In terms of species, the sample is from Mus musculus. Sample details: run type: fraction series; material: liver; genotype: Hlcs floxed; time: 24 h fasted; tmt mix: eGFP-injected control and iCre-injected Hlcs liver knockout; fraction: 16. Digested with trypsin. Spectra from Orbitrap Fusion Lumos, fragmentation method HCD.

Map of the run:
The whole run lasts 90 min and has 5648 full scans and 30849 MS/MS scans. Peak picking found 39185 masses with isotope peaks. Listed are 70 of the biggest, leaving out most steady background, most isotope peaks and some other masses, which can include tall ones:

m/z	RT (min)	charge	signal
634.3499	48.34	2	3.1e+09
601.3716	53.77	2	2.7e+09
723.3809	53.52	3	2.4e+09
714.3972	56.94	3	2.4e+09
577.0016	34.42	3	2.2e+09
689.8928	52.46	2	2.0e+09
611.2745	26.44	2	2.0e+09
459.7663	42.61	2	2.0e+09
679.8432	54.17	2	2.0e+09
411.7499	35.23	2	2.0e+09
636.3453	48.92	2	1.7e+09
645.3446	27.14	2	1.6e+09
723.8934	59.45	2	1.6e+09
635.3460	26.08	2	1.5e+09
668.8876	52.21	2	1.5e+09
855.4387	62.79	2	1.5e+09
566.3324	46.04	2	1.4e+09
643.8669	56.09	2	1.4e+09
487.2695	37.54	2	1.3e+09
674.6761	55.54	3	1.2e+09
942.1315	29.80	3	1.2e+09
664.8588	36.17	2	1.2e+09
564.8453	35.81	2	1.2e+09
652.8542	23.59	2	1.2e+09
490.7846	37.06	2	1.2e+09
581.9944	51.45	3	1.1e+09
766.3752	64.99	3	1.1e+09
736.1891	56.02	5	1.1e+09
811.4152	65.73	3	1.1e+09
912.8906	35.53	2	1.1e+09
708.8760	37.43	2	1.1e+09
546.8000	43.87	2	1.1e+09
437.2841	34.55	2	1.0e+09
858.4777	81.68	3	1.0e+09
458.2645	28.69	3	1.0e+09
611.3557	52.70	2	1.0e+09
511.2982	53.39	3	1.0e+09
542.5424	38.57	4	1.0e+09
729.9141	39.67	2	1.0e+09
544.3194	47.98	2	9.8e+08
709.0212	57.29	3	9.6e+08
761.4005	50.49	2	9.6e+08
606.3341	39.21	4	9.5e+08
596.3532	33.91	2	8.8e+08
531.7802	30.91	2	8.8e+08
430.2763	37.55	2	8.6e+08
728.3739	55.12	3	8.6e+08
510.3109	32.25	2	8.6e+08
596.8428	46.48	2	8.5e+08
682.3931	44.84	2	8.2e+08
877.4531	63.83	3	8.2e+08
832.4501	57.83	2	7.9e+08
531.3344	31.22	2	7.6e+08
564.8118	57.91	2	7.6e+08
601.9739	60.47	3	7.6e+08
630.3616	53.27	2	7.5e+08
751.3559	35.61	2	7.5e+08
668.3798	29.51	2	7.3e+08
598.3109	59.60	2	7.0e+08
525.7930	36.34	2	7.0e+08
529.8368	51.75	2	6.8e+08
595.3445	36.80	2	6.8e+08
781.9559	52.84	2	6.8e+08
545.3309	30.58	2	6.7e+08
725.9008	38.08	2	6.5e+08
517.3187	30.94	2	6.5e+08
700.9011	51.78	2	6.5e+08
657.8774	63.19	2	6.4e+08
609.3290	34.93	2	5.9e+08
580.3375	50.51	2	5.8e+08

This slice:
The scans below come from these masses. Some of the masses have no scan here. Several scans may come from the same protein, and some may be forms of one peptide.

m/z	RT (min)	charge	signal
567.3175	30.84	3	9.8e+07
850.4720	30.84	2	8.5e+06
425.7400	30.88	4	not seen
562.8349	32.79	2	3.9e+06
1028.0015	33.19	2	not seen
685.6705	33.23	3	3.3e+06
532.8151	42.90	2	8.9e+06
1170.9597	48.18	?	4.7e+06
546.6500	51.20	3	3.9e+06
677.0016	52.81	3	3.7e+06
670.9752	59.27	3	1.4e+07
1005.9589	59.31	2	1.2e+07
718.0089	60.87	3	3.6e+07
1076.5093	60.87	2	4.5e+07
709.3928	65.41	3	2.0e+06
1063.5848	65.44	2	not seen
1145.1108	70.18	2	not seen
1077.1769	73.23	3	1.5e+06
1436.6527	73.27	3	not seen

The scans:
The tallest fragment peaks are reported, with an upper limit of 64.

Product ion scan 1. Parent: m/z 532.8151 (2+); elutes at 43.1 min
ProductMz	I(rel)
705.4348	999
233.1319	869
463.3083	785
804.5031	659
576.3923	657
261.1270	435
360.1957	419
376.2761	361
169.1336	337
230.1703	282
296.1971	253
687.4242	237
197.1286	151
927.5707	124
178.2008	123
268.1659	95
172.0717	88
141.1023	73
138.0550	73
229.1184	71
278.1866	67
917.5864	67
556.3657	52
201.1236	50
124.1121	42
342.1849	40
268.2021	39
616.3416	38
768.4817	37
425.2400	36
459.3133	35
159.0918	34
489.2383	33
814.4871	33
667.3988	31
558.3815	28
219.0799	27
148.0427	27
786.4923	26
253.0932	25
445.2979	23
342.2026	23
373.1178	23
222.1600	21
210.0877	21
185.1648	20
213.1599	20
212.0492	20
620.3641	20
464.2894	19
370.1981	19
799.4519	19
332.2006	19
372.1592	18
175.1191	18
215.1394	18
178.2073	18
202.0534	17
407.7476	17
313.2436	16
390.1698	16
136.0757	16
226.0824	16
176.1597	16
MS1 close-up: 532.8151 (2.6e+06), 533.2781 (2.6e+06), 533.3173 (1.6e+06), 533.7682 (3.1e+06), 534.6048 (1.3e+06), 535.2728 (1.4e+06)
Best candidate: M(+15.99)LVELSK(+229.16)
ID confidence: secure
Interpreted peaks: 185.1648: LV-CO internal | 197.1286: b2-CH4SO | 201.1236: LS internal | 213.1599: LV internal | 229.1184: VE internal | 230.1703: intact tag | 233.1319: a2 | 261.1270: b2 | 296.1971: b3-CH4SO | 332.2006: a3 | 342.1849: b3-H2O | 342.2026: LVE internal | 360.1957: b3 | 376.2761: y1 | 425.2400: b4-CH4SO | 445.2979: y2-H2O | 463.3083: y2 | 489.2383: b4 | 558.3815: y3-H2O | 576.3923: y3 | 687.4242: y4-H2O | 705.4348: y4 | 786.4923: y5-H2O | 804.5031: y5 | 917.5864: y6

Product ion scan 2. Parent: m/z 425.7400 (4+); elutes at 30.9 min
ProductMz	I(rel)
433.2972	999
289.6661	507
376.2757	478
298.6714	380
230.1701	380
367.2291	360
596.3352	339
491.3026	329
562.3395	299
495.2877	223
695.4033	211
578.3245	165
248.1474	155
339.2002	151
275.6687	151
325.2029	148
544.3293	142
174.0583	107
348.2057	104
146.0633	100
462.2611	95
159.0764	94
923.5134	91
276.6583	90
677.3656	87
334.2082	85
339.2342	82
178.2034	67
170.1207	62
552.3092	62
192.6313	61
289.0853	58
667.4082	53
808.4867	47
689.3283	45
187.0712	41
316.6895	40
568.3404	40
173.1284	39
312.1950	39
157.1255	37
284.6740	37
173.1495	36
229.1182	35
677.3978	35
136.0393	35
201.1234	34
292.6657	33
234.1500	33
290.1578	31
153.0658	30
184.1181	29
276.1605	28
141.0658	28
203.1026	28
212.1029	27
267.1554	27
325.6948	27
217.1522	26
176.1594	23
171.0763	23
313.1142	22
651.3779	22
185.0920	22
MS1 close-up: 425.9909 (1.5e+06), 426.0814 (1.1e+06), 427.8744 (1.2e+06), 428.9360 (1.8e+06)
Best candidate: (+229.16)-HQTVLDNTEGK(+229.16)
ID confidence: secure
Interpreted peaks: 159.0764: EG-CO internal | 173.1284: TV-CO internal | 184.1181: b1++ | 187.0712: EG internal | 201.1234: TV internal | 217.1522: y2++ | 229.1182: LD internal | 230.1701: intact tag | 248.1474: b2++ | 289.6661: b3-H2O++ | 290.1578: b3-NH3++ | 298.6714: b3++ | 339.2002: b4-H2O++ | 339.2342: a1 | 348.2057: b4++ | 367.2291: b1 | 376.2757: y1 | 433.2972: y2 | 462.2611: b6++ | 495.2877: b2 | 544.3293: y3-H2O | 562.3395: y3 | 568.3404: a3 | 578.3245: b3-H2O | 596.3352: b3 | 667.4082: a4 | 677.3978: b4-H2O | 695.4033: b4 | 808.4867: b5 | 923.5134: b6

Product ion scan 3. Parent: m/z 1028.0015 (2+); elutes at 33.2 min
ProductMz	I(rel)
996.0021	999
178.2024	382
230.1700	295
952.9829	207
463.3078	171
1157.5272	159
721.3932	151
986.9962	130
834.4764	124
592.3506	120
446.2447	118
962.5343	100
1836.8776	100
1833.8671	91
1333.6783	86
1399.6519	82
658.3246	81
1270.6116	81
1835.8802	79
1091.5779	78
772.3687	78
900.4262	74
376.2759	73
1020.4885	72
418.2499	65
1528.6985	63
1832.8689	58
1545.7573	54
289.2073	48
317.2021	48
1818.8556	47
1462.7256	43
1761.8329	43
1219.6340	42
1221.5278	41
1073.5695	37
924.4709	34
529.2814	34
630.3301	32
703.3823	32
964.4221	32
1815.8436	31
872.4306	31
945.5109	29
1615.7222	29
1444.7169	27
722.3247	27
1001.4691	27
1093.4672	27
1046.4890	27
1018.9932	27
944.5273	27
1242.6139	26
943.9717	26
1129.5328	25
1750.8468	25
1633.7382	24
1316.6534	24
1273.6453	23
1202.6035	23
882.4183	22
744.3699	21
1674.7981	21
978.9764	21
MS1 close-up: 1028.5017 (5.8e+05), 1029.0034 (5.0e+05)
Best candidate: (+229.16)-SEM(+15.99)ENQEQIEESK(+229.16)
ID confidence: secure
Interpreted peaks: 230.1700: intact tag | 289.2073: a1 | 317.2021: b1 | 376.2759: y1 | 418.2499: a2 | 446.2447: b2 | 463.3078: y2 | 529.2814: b3-CH4SO | 592.3506: y3 | 658.3246: b4-CH4SO | 703.3823: y4-H2O | 721.3932: y4 | 722.3247: b4 | 772.3687: b5-CH4SO | 834.4764: y5 | 900.4262: b6-CH4SO | 944.5273: y6-H2O | 945.5109: y6-NH3 | 962.5343: y6 | 964.4221: b6 | 996.0021: prec-CH4SO++ | 1018.9932: prec-H2O++ | 1073.5695: y7-H2O | 1091.5779: y7 | 1093.4672: b7 | 1157.5272: b8-CH4SO | 1202.6035: y8-NH3 | 1219.6340: y8 | 1221.5278: b8 | 1270.6116: b9-CH4SO | 1316.6534: y9-NH3 | 1333.6783: y9 | 1399.6519: b10-CH4SO | 1444.7169: y10-H2O | 1462.7256: y10 | 1528.6985: b11-CH4SO | 1545.7573: y11-CH4SO | 1615.7222: b12-CH4SO | 1674.7981: y12-CH4SO

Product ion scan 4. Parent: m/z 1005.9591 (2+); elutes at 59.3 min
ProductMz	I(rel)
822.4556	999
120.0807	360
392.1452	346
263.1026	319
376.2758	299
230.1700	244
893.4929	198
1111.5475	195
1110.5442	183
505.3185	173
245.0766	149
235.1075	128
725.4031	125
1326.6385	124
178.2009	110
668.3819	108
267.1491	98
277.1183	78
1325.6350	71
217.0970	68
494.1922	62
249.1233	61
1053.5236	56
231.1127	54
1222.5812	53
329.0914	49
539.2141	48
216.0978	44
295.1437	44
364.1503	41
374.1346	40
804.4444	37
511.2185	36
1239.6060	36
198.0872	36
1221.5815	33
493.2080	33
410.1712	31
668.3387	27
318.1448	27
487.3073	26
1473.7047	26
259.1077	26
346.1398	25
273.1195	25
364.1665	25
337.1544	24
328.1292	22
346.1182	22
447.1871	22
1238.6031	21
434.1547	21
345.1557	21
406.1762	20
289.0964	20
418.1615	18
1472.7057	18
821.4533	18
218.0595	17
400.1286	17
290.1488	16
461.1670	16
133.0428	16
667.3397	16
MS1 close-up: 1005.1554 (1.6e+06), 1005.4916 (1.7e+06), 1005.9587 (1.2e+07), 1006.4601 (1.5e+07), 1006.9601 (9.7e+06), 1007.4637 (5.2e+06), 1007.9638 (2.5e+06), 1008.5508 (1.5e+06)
Best candidate: FDEFFSQGC(+57.02)APGYEK(+229.16)
ID confidence: secure
Interpreted peaks: 120.0807: Imm-F | 133.0428: Imm-C(cam) | 198.0872: SQ-H2O internal | 216.0978: SQ internal | 218.0595: GC(+57.02) internal | 230.1700: intact tag | 235.1075: a2 | 245.0766: DE internal | 249.1233: EF-CO internal | 259.1077: EF-H2O internal | 263.1026: b2 | 267.1491: FF-CO internal | 273.1195: SQG internal | 277.1183: EF internal | 289.0964: GC(+57.02)A internal | 295.1437: FF internal | 318.1448: PGY internal | 346.1182: QGC(+57.02) internal | 364.1503: a3 | 374.1346: b3-H2O | 376.2758: y1 | 392.1452: b3 | 447.1871: PGYE internal | 487.3073: y2-H2O | 505.3185: y2 | 511.2185: a4 | 539.2141: b4 | 668.3819: y3 | 725.4031: y4 | 804.4444: y5-H2O | 822.4556: y5 | 893.4929: y6 | 1053.5236: y7 | 1110.5442: y8 | 1111.5475: y8 13C | 1221.5815: y9-NH3 | 1238.6031: y9 | 1325.6350: y10 | 1472.7057: y11 | 1473.7047: y11 13C

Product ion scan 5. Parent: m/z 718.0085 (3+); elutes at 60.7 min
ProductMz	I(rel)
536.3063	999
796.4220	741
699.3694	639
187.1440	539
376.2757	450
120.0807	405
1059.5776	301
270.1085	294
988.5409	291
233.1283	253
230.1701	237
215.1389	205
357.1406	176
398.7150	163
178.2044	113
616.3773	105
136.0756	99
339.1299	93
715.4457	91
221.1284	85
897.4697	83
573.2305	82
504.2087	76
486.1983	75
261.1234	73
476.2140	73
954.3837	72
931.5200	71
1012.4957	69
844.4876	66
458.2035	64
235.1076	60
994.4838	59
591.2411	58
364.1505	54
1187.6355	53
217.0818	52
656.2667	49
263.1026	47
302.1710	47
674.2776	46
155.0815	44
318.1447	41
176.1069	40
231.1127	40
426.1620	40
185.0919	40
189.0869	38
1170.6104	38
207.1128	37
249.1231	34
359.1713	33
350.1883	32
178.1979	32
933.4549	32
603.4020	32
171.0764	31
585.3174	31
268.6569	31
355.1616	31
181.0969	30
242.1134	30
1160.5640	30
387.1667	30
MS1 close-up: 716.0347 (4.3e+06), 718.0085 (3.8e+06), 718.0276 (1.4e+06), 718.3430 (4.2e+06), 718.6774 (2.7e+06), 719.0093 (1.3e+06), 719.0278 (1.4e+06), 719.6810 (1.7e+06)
Best candidate: TLSPGDSFSTFDTPYC(+57.02)K(+229.16)
ID confidence: secure
Interpreted peaks: 120.0807: Imm-F | 136.0756: Imm-Y | 155.0815: PG internal | 171.0764: ST-H2O internal | 185.0919: SP internal | 187.1440: a2 | 189.0869: ST internal | 207.1128: SF-CO internal | 215.1389: b2 | 217.0818: DT internal | 221.1284: TF-CO internal | 230.1701: intact tag | 231.1127: TF-H2O internal | 233.1283: PY-CO internal | 235.1076: SF internal | 242.1134: SPG internal | 249.1231: TF internal | 261.1234: PY internal | 263.1026: FD internal | 268.6569: y2++ | 270.1085: PGD internal | 302.1710: b3 | 350.1883: y3++ | 357.1406: SPGD internal | 364.1505: TFD internal | 376.2757: y1 | 398.7150: y4++ | 504.2087: PGDSF internal | 536.3063: y2 | 591.2411: PGDSFS internal | 699.3694: y3 | 796.4220: y4 | 897.4697: y5 | 994.4838: y6-H2O | 1012.4957: y6

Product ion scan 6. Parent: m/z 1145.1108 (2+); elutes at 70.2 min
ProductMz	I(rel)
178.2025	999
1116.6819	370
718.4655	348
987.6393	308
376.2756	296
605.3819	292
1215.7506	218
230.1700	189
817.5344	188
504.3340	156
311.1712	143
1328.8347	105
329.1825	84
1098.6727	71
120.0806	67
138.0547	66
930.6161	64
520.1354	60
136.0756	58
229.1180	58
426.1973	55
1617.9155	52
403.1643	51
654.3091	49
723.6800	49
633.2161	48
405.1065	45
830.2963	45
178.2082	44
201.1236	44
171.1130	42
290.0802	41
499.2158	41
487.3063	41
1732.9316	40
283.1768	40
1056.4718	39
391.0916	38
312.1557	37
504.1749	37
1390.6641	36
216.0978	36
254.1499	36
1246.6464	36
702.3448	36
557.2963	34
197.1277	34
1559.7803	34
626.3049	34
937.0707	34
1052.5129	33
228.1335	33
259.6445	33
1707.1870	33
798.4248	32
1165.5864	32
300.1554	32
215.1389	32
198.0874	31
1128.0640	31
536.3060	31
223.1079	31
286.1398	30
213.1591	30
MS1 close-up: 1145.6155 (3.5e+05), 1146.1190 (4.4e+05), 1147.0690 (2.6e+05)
Best candidate: LGGTIDDC(+57.02)ELVEGLVLTQK(+229.16)
ID confidence: secure
Interpreted peaks: 171.1130: b2 | 197.1277: TI-H2O internal | 198.0874: GGT-H2O internal | 201.1236: ID-CO internal | 213.1591: LV internal | 215.1389: TI internal | 216.0978: GGT internal | 228.1335: b3 | 229.1180: ID internal | 230.1700: intact tag | 286.1398: VEG internal | 290.0802: C(+57.02)E internal | 300.1554: EGL internal | 311.1712: b4-H2O | 329.1825: b4 | 376.2756: y1 | 391.0916: DDC(+57.02) internal | 403.1643: C(+57.02)EL internal | 405.1065: DC(+57.02)E internal | 487.3063: y2-NH3 | 504.1749: IDDC(+57.02) internal | 504.3340: y2 | 520.1354: DDC(+57.02)E internal | 557.2963: b6 | 605.3819: y3 | 654.3091: b7-H2O | 718.4655: y4 | 817.5344: y5 | 930.6161: y6 | 987.6393: y7 | 1056.4718: b10-H2O | 1098.6727: y8-H2O | 1116.6819: y8 | 1215.7506: y9 | 1328.8347: y10 | 1617.9155: y12 | 1732.9316: y13

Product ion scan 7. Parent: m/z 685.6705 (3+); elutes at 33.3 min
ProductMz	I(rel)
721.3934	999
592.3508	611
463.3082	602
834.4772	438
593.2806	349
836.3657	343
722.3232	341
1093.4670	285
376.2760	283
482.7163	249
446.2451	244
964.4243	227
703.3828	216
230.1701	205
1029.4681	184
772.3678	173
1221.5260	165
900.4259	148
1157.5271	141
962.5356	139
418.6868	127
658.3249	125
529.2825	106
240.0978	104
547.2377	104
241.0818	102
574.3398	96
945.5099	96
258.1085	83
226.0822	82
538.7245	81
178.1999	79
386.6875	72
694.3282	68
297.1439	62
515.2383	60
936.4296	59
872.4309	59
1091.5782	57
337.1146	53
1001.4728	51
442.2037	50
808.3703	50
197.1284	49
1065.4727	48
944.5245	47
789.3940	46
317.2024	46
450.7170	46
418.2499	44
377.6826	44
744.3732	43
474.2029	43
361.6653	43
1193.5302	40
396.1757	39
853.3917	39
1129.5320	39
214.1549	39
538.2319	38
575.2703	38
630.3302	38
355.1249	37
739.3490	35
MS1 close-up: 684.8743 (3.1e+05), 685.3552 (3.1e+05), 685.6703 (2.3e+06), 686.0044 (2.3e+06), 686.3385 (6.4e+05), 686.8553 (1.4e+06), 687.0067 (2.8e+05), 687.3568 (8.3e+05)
The same neutral mass as scan 3, at another charge and at about the same time. Recurring here: that scan's b8, y1, y2, y3, y4, y5, y6 and y7.
Best candidate: (+229.16)-SEM(+15.99)ENQEQIEESK(+229.16)
ID confidence: secure
Interpreted peaks: 230.1701: intact tag | 240.0978: QE-H2O internal | 258.1085: QE internal | 317.2024: b1 | 376.2760: y1 | 418.2499: a2 | 446.2451: b2 | 463.3082: y2 | 529.2825: b3-CH4SO | 574.3398: y3-H2O | 575.2703: b3-H2O | 592.3508: y3 | 593.2806: b3 | 658.3249: b4-CH4SO | 694.3282: a4 | 703.3828: y4-H2O | 721.3934: y4 | 722.3232: b4 | 772.3678: b5-CH4SO | 808.3703: a5 | 834.4772: y5 | 836.3657: b5 | 900.4259: b6-CH4SO | 936.4296: a6 | 944.5245: y6-H2O | 945.5099: y6-NH3 | 962.5356: y6 | 964.4243: b6 | 1029.4681: b7-CH4SO | 1065.4727: a7 | 1091.5782: y7 | 1093.4670: b7 | 1157.5271: b8-CH4SO | 1193.5302: a8 | 1221.5260: b8

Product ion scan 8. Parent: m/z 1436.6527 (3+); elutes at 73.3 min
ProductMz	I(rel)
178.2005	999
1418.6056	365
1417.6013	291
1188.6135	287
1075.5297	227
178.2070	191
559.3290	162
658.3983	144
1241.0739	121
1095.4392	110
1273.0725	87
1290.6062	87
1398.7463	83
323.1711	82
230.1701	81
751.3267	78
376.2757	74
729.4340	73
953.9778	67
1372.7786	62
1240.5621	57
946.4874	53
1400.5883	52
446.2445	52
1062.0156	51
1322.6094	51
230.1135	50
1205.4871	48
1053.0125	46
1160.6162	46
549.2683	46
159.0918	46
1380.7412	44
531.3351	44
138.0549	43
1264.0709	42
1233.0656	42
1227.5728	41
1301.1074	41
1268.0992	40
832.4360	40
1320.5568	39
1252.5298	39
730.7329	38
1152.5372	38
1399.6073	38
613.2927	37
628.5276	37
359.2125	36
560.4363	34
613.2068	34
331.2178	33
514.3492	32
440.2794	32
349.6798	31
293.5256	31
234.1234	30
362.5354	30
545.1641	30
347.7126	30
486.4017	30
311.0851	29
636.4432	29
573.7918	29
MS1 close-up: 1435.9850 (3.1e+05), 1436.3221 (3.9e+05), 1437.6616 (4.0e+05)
Best candidate: (+229.16)-ESLVAGC(+57.02)ELPLHQENSEM(+15.99)C(+57.02)NVVFPPQPESDNSGGWF picked at isotope +2
ID confidence: favoured
Alternative assignments: (+229.16)-ESLVAGC(+57.02)ELPLHQENSEM(+15.99)C(+57.02)N(+0.98)VVFPPQPESDNSGGWF picked at isotope +1 (outside chance)
Either deamidation, or the instrument picked a heavier isotope.
Interpreted peaks (first sequence): 159.0918: Imm-W | 230.1701: intact tag | 323.1711: PPQ internal | 331.2178: a1 | 359.2125: b1 | 446.2445: b2 | 531.3351: a3 | 549.2683: PPQPE internal | 559.3290: b3 | 658.3983: b4 | 729.4340: b5 | 832.4360: b13++ | 946.4874: b7 | 953.9778: b15++ | 1053.0125: b17-H2O++ | 1062.0156: b17++ | 1075.5297: b8 | 1095.4392: y10 | 1160.6162: a9 | 1188.6135: b9 | 1205.4871: y11-H2O | 1320.5568: y12 | 1380.7412: b11-H2O | 1398.7463: b11 | 1417.6013: y13 | 1418.6056: y13 13C

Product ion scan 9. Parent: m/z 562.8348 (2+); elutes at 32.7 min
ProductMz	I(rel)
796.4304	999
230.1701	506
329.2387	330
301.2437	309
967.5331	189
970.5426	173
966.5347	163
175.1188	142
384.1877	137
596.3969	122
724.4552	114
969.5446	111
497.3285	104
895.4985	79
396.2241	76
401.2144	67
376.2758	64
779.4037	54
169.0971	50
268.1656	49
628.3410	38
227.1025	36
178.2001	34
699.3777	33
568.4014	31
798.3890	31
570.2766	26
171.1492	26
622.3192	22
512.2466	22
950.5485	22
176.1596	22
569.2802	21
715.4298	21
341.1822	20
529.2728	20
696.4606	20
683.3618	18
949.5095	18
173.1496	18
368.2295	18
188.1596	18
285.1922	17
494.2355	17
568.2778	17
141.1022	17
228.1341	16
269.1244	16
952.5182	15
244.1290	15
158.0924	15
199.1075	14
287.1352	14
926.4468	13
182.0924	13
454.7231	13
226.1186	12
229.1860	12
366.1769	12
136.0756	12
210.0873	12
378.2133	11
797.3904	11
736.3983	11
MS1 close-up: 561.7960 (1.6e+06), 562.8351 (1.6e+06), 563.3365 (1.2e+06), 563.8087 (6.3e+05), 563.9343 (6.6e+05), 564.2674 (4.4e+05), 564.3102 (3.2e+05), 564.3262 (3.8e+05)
Best candidate: (+229.16)-VPAVQPER
ID confidence: secure
Interpreted peaks: 141.1022: PA-CO internal | 158.0924: y1-NH3 | 169.0971: PA internal | 175.1188: y1 | 199.1075: PE-CO internal | 226.1186: QP internal | 227.1025: PE internal | 228.1341: VQ internal | 230.1701: intact tag | 268.1656: PAV internal | 287.1352: y2-NH3 | 301.2437: a1 | 329.2387: b1 | 384.1877: y3-NH3 | 396.2241: PAVQ internal | 401.2144: y3 | 497.3285: b3 | 512.2466: y4-NH3 | 529.2728: y4 | 568.4014: a4 | 596.3969: b4 | 622.3192: PAVQPE internal | 628.3410: y5 | 696.4606: a5 | 699.3777: y6 | 724.4552: b5 | 779.4037: y7-NH3 | 796.4304: y7 | 950.5485: b7

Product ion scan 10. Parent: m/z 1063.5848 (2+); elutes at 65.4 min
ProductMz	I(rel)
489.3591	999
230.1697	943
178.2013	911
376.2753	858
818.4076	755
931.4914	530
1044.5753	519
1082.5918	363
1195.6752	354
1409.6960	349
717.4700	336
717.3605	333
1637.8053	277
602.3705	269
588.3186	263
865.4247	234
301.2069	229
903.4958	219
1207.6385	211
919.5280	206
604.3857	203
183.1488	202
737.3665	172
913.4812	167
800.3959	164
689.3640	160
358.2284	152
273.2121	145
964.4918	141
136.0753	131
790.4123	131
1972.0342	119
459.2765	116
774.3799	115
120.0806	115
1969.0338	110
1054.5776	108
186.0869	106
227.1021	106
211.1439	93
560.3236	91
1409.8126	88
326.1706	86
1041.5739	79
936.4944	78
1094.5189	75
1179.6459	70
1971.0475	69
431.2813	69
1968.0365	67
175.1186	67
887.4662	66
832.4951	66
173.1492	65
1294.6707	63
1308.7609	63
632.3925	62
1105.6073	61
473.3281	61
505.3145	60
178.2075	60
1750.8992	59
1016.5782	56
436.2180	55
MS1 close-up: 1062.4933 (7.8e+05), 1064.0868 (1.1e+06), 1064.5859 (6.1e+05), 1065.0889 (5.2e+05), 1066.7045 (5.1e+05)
Best candidate: (+229.16)-AGTEETILYSDIDLK(+229.16)
ID confidence: secure
Interpreted peaks: 136.0753: Imm-Y | 230.1697: intact tag | 273.2121: a1 | 301.2069: b1 | 358.2284: b2 | 376.2753: y1 | 431.2813: a3 | 459.2765: b3 | 489.3591: y2 | 560.3236: a4 | 588.3186: b4 | 604.3857: y3 | 689.3640: a5 | 717.3605: b5 | 717.4700: y4 | 790.4123: a6 | 800.3959: b6-H2O | 818.4076: b6 | 832.4951: y5 | 903.4958: a7 | 913.4812: y14++ | 919.5280: y6 | 931.4914: b7 | 1016.5782: a8 | 1044.5753: b8 | 1054.5776: prec-H2O++ | 1082.5918: y7 | 1179.6459: a9 | 1195.6752: y8 | 1207.6385: b9 | 1294.6707: b10 | 1308.7609: y9 | 1409.6960: b11 | 1409.8126: y10 | 1637.8053: b13 | 1750.8992: b14

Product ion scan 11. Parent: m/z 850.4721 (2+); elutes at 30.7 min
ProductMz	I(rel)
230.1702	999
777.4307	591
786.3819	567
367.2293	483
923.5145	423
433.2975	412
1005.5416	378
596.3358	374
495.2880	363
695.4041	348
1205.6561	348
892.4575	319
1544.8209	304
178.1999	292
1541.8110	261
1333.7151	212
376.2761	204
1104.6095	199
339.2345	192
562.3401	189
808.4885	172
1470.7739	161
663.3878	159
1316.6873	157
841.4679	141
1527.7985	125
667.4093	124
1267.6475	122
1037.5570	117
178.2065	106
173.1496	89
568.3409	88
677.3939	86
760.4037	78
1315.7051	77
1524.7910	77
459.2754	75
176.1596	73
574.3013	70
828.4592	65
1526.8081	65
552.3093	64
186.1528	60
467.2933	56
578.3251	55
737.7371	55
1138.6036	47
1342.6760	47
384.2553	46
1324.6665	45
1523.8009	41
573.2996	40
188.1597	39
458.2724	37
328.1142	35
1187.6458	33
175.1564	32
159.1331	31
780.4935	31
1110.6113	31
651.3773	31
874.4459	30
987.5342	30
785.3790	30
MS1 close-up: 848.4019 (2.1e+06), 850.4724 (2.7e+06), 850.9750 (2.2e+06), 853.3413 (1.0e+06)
Same neutral mass as scan 2, at another charge and at about the same time. Recurring here: scan 2's b2, b3, b4, b5, b6, y1, y2 and y3.
Best candidate: (+229.16)-HQTVLDNTEGK(+229.16)
ID confidence: secure
Interpreted peaks: 230.1702: intact tag | 339.2345: a1 | 367.2293: b1 | 376.2761: y1 | 433.2975: y2 | 467.2933: a2 | 495.2880: b2 | 562.3401: y3 | 568.3409: a3 | 578.3251: b3-H2O | 596.3358: b3 | 663.3878: y4 | 667.4093: a4 | 677.3939: b4-H2O | 695.4041: b4 | 760.4037: y5-NH3 | 777.4307: y5 | 780.4935: a5 | 808.4885: b5 | 841.4679: prec-H2O++ | 874.4459: y6-H2O | 892.4575: y6 | 923.5145: b6 | 987.5342: y7-H2O | 1005.5416: y7 | 1037.5570: b7 | 1104.6095: y8 | 1110.6113: a8 | 1138.6036: b8 | 1187.6458: y9-H2O | 1205.6561: y9 | 1267.6475: b9 | 1315.7051: y10-H2O | 1316.6873: y10-NH3 | 1324.6665: b10 | 1333.7151: y10

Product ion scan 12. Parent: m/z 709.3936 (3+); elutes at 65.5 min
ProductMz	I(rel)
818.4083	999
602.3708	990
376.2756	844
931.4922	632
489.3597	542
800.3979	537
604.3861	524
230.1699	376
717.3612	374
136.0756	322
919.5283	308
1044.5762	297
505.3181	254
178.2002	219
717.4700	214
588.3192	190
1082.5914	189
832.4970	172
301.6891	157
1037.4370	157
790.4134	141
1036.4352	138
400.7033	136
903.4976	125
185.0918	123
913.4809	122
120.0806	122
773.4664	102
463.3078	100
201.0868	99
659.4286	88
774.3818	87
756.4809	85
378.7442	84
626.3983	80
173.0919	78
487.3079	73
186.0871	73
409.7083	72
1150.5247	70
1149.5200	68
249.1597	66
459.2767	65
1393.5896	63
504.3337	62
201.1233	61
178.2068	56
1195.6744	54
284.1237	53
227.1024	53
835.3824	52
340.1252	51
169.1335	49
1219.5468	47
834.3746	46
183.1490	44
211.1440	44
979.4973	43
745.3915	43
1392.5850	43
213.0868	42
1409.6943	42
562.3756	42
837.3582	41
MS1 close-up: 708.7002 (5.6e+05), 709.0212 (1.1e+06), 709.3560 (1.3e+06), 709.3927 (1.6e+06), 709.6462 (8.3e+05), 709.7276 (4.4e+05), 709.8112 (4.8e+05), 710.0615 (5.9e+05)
The same neutral mass as scan 10, in a different charge state and at about the same time. Shared peaks include that scan's y2, y3, y4, y5, y6, y7, y8 and y14++.
Best candidate: (+229.16)-AGTEETILYSDIDLK(+229.16)
ID confidence: secure
Interpreted peaks: 136.0756: Imm-Y | 230.1699: intact tag | 376.2756: y1 | 459.2767: b3 | 489.3597: y2 | 588.3192: b4 | 604.3861: y3 | 717.3612: b5 | 717.4700: y4 | 790.4134: a6 | 800.3979: b6-H2O | 818.4083: b6 | 832.4970: y5 | 903.4976: a7 | 913.4809: y14++ | 919.5283: y6 | 931.4922: b7 | 1044.5762: b8 | 1082.5914: y7 | 1195.6744: y8 | 1409.6943: b11

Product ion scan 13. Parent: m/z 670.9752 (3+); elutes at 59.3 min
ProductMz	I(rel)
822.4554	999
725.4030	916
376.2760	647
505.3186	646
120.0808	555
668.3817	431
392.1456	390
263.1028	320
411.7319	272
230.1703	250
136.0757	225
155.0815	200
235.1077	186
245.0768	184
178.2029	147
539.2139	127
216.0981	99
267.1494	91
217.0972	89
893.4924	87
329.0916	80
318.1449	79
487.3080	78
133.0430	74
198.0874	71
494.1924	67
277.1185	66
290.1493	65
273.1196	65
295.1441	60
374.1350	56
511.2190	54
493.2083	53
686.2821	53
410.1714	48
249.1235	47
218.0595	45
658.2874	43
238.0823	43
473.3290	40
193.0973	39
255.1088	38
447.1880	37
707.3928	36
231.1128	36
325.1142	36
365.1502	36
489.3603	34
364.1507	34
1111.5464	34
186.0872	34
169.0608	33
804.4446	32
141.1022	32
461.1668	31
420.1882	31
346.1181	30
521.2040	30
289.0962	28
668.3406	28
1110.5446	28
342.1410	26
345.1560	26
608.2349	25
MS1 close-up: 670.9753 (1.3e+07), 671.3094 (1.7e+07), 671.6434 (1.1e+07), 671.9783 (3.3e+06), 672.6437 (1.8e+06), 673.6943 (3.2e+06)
Same neutral mass as scan 4, at another charge and at about the same time. Shared peaks include scan 4's b4, y1, y2, y3, y4, y5, y6 and y8.
Best candidate: FDEFFSQGC(+57.02)APGYEK(+229.16)
ID confidence: secure
Interpreted peaks: 120.0808: Imm-F | 133.0430: Imm-C(cam) | 136.0757: Imm-Y | 155.0815: PG internal | 186.0872: QG internal | 198.0874: SQ-H2O internal | 216.0981: SQ internal | 218.0595: GC(+57.02) internal | 230.1703: intact tag | 235.1077: a2 | 245.0768: DE internal | 249.1235: EF-CO internal | 255.1088: SQG-H2O internal | 263.1028: b2 | 267.1494: FF-CO internal | 273.1196: SQG internal | 277.1185: EF internal | 289.0962: GC(+57.02)A internal | 295.1441: FF internal | 318.1449: PGY internal | 346.1181: QGC(+57.02) internal | 364.1507: a3 | 374.1350: b3-H2O | 376.2760: y1 | 392.1456: b3 | 411.7319: y5++ | 420.1882: FSQG internal | 447.1880: PGYE internal | 487.3080: y2-H2O | 505.3186: y2 | 511.2190: a4 | 521.2040: b4-H2O | 539.2139: b4 | 658.2874: a5 | 668.3817: y3 | 686.2821: b5 | 707.3928: y4-H2O | 725.4030: y4 | 804.4446: y5-H2O | 822.4554: y5 | 893.4924: y6 | 1110.5446: y8 | 1111.5464: y8 13C

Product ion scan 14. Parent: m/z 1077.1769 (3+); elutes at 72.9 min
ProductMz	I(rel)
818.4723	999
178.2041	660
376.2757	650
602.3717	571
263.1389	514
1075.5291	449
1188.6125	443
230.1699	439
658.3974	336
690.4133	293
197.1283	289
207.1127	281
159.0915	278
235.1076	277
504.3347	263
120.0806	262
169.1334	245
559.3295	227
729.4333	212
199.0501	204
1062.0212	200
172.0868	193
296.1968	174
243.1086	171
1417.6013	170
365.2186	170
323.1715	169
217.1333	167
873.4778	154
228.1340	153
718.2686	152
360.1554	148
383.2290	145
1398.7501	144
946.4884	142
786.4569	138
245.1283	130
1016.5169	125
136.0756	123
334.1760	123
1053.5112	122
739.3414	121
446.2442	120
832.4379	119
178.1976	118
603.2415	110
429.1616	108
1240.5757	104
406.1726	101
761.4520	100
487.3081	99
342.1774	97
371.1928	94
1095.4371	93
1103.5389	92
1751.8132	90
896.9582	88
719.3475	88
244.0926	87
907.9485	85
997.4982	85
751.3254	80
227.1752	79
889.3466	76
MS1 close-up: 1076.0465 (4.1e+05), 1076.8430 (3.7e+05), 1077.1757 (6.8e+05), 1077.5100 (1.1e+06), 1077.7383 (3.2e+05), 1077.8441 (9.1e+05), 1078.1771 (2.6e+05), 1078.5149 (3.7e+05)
Best candidate: (+229.16)-ESLVAGC(+57.02)ELPLHQENSEM(+15.99)C(+57.02)NVVFPPQ
ID confidence: secure
Interpreted peaks: 120.0806: Imm-F | 228.1340: VAG internal | 230.1699: intact tag | 323.1715: y3-H2O | 446.2442: b2 | 559.3295: b3 | 658.3974: b4 | 719.3475: PLHQEN internal | 729.4333: b5 | 786.4569: b6 | 832.4379: b13++ | 896.9582: b14++ | 946.4884: b7 | 997.4982: b16++ | 1053.5112: b17-NH3++ | 1062.0212: b17++ | 1075.5291: b8 | 1188.6125: b9 | 1398.7501: b11

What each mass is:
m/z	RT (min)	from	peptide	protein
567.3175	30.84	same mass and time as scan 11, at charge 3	(+229.16)-HQTVLDNTEGK(+229.16)	Tf
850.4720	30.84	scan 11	(+229.16)-HQTVLDNTEGK(+229.16)	Tf
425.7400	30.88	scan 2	(+229.16)-HQTVLDNTEGK(+229.16)	Tf
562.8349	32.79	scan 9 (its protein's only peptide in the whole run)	(+229.16)-VPAVQPER	Uba7 (rests on one peptide)
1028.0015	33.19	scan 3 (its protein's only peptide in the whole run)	(+229.16)-SEM(+15.99)ENQEQIEESK(+229.16)	Tmx3 (rests on one peptide)
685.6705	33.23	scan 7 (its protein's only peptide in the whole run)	(+229.16)-SEM(+15.99)ENQEQIEESK(+229.16)	Tmx3 (rests on one peptide)
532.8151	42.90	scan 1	M(+15.99)LVELSK(+229.16)	Cct4
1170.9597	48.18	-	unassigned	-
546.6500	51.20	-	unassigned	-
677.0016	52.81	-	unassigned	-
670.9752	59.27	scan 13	FDEFFSQGC(+57.02)APGYEK(+229.16)	Tf
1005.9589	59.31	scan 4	FDEFFSQGC(+57.02)APGYEK(+229.16)	Tf
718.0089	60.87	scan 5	TLSPGDSFSTFDTPYC(+57.02)K(+229.16)	Nit2
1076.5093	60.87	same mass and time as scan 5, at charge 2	TLSPGDSFSTFDTPYC(+57.02)K(+229.16)	Nit2
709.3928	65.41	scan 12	(+229.16)-AGTEETILYSDIDLK(+229.16)	Nit2
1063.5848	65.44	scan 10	(+229.16)-AGTEETILYSDIDLK(+229.16)	Nit2
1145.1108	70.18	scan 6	LGGTIDDC(+57.02)ELVEGLVLTQK(+229.16)	Cct4
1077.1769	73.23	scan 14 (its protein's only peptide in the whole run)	(+229.16)-ESLVAGC(+57.02)ELPLHQENSEM(+15.99)C(+57.02)NVVFPPQ	Mttp (rests on one peptide)
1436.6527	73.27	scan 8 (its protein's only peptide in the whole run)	(+229.16)-ESLVAGC(+57.02)ELPLHQENSEM(+15.99)C(+57.02)NVVFPPQPESDNSGGWF picked at isotope +2 (uncertain)	Mttp (rests on one peptide)

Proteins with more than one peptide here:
- Scans 1 and 6: 2 peptides of T-complex protein 1 subunit delta (Cct4, P80315). These scans cover residues 90-96 and 214-232 of its 539 residues.
- Scans 2, 4, 11 and 13: 2 peptides of Serotransferrin (Tf, Q921I1). These scans cover residues 498-512 and 555-565 of its 697 residues.
- Scans 5, 10 and 12: 2 peptides of Omega-amidase NIT2 (Nit2, Q9JHW2). These scans cover residues 131-147 and 235-249 of its 276 residues.
- Scans 8 and 14: 2 peptides of Microsomal triglyceride transfer protein large subunit (Mttp, O08601). These scans cover residues 859-894 of its 894 residues.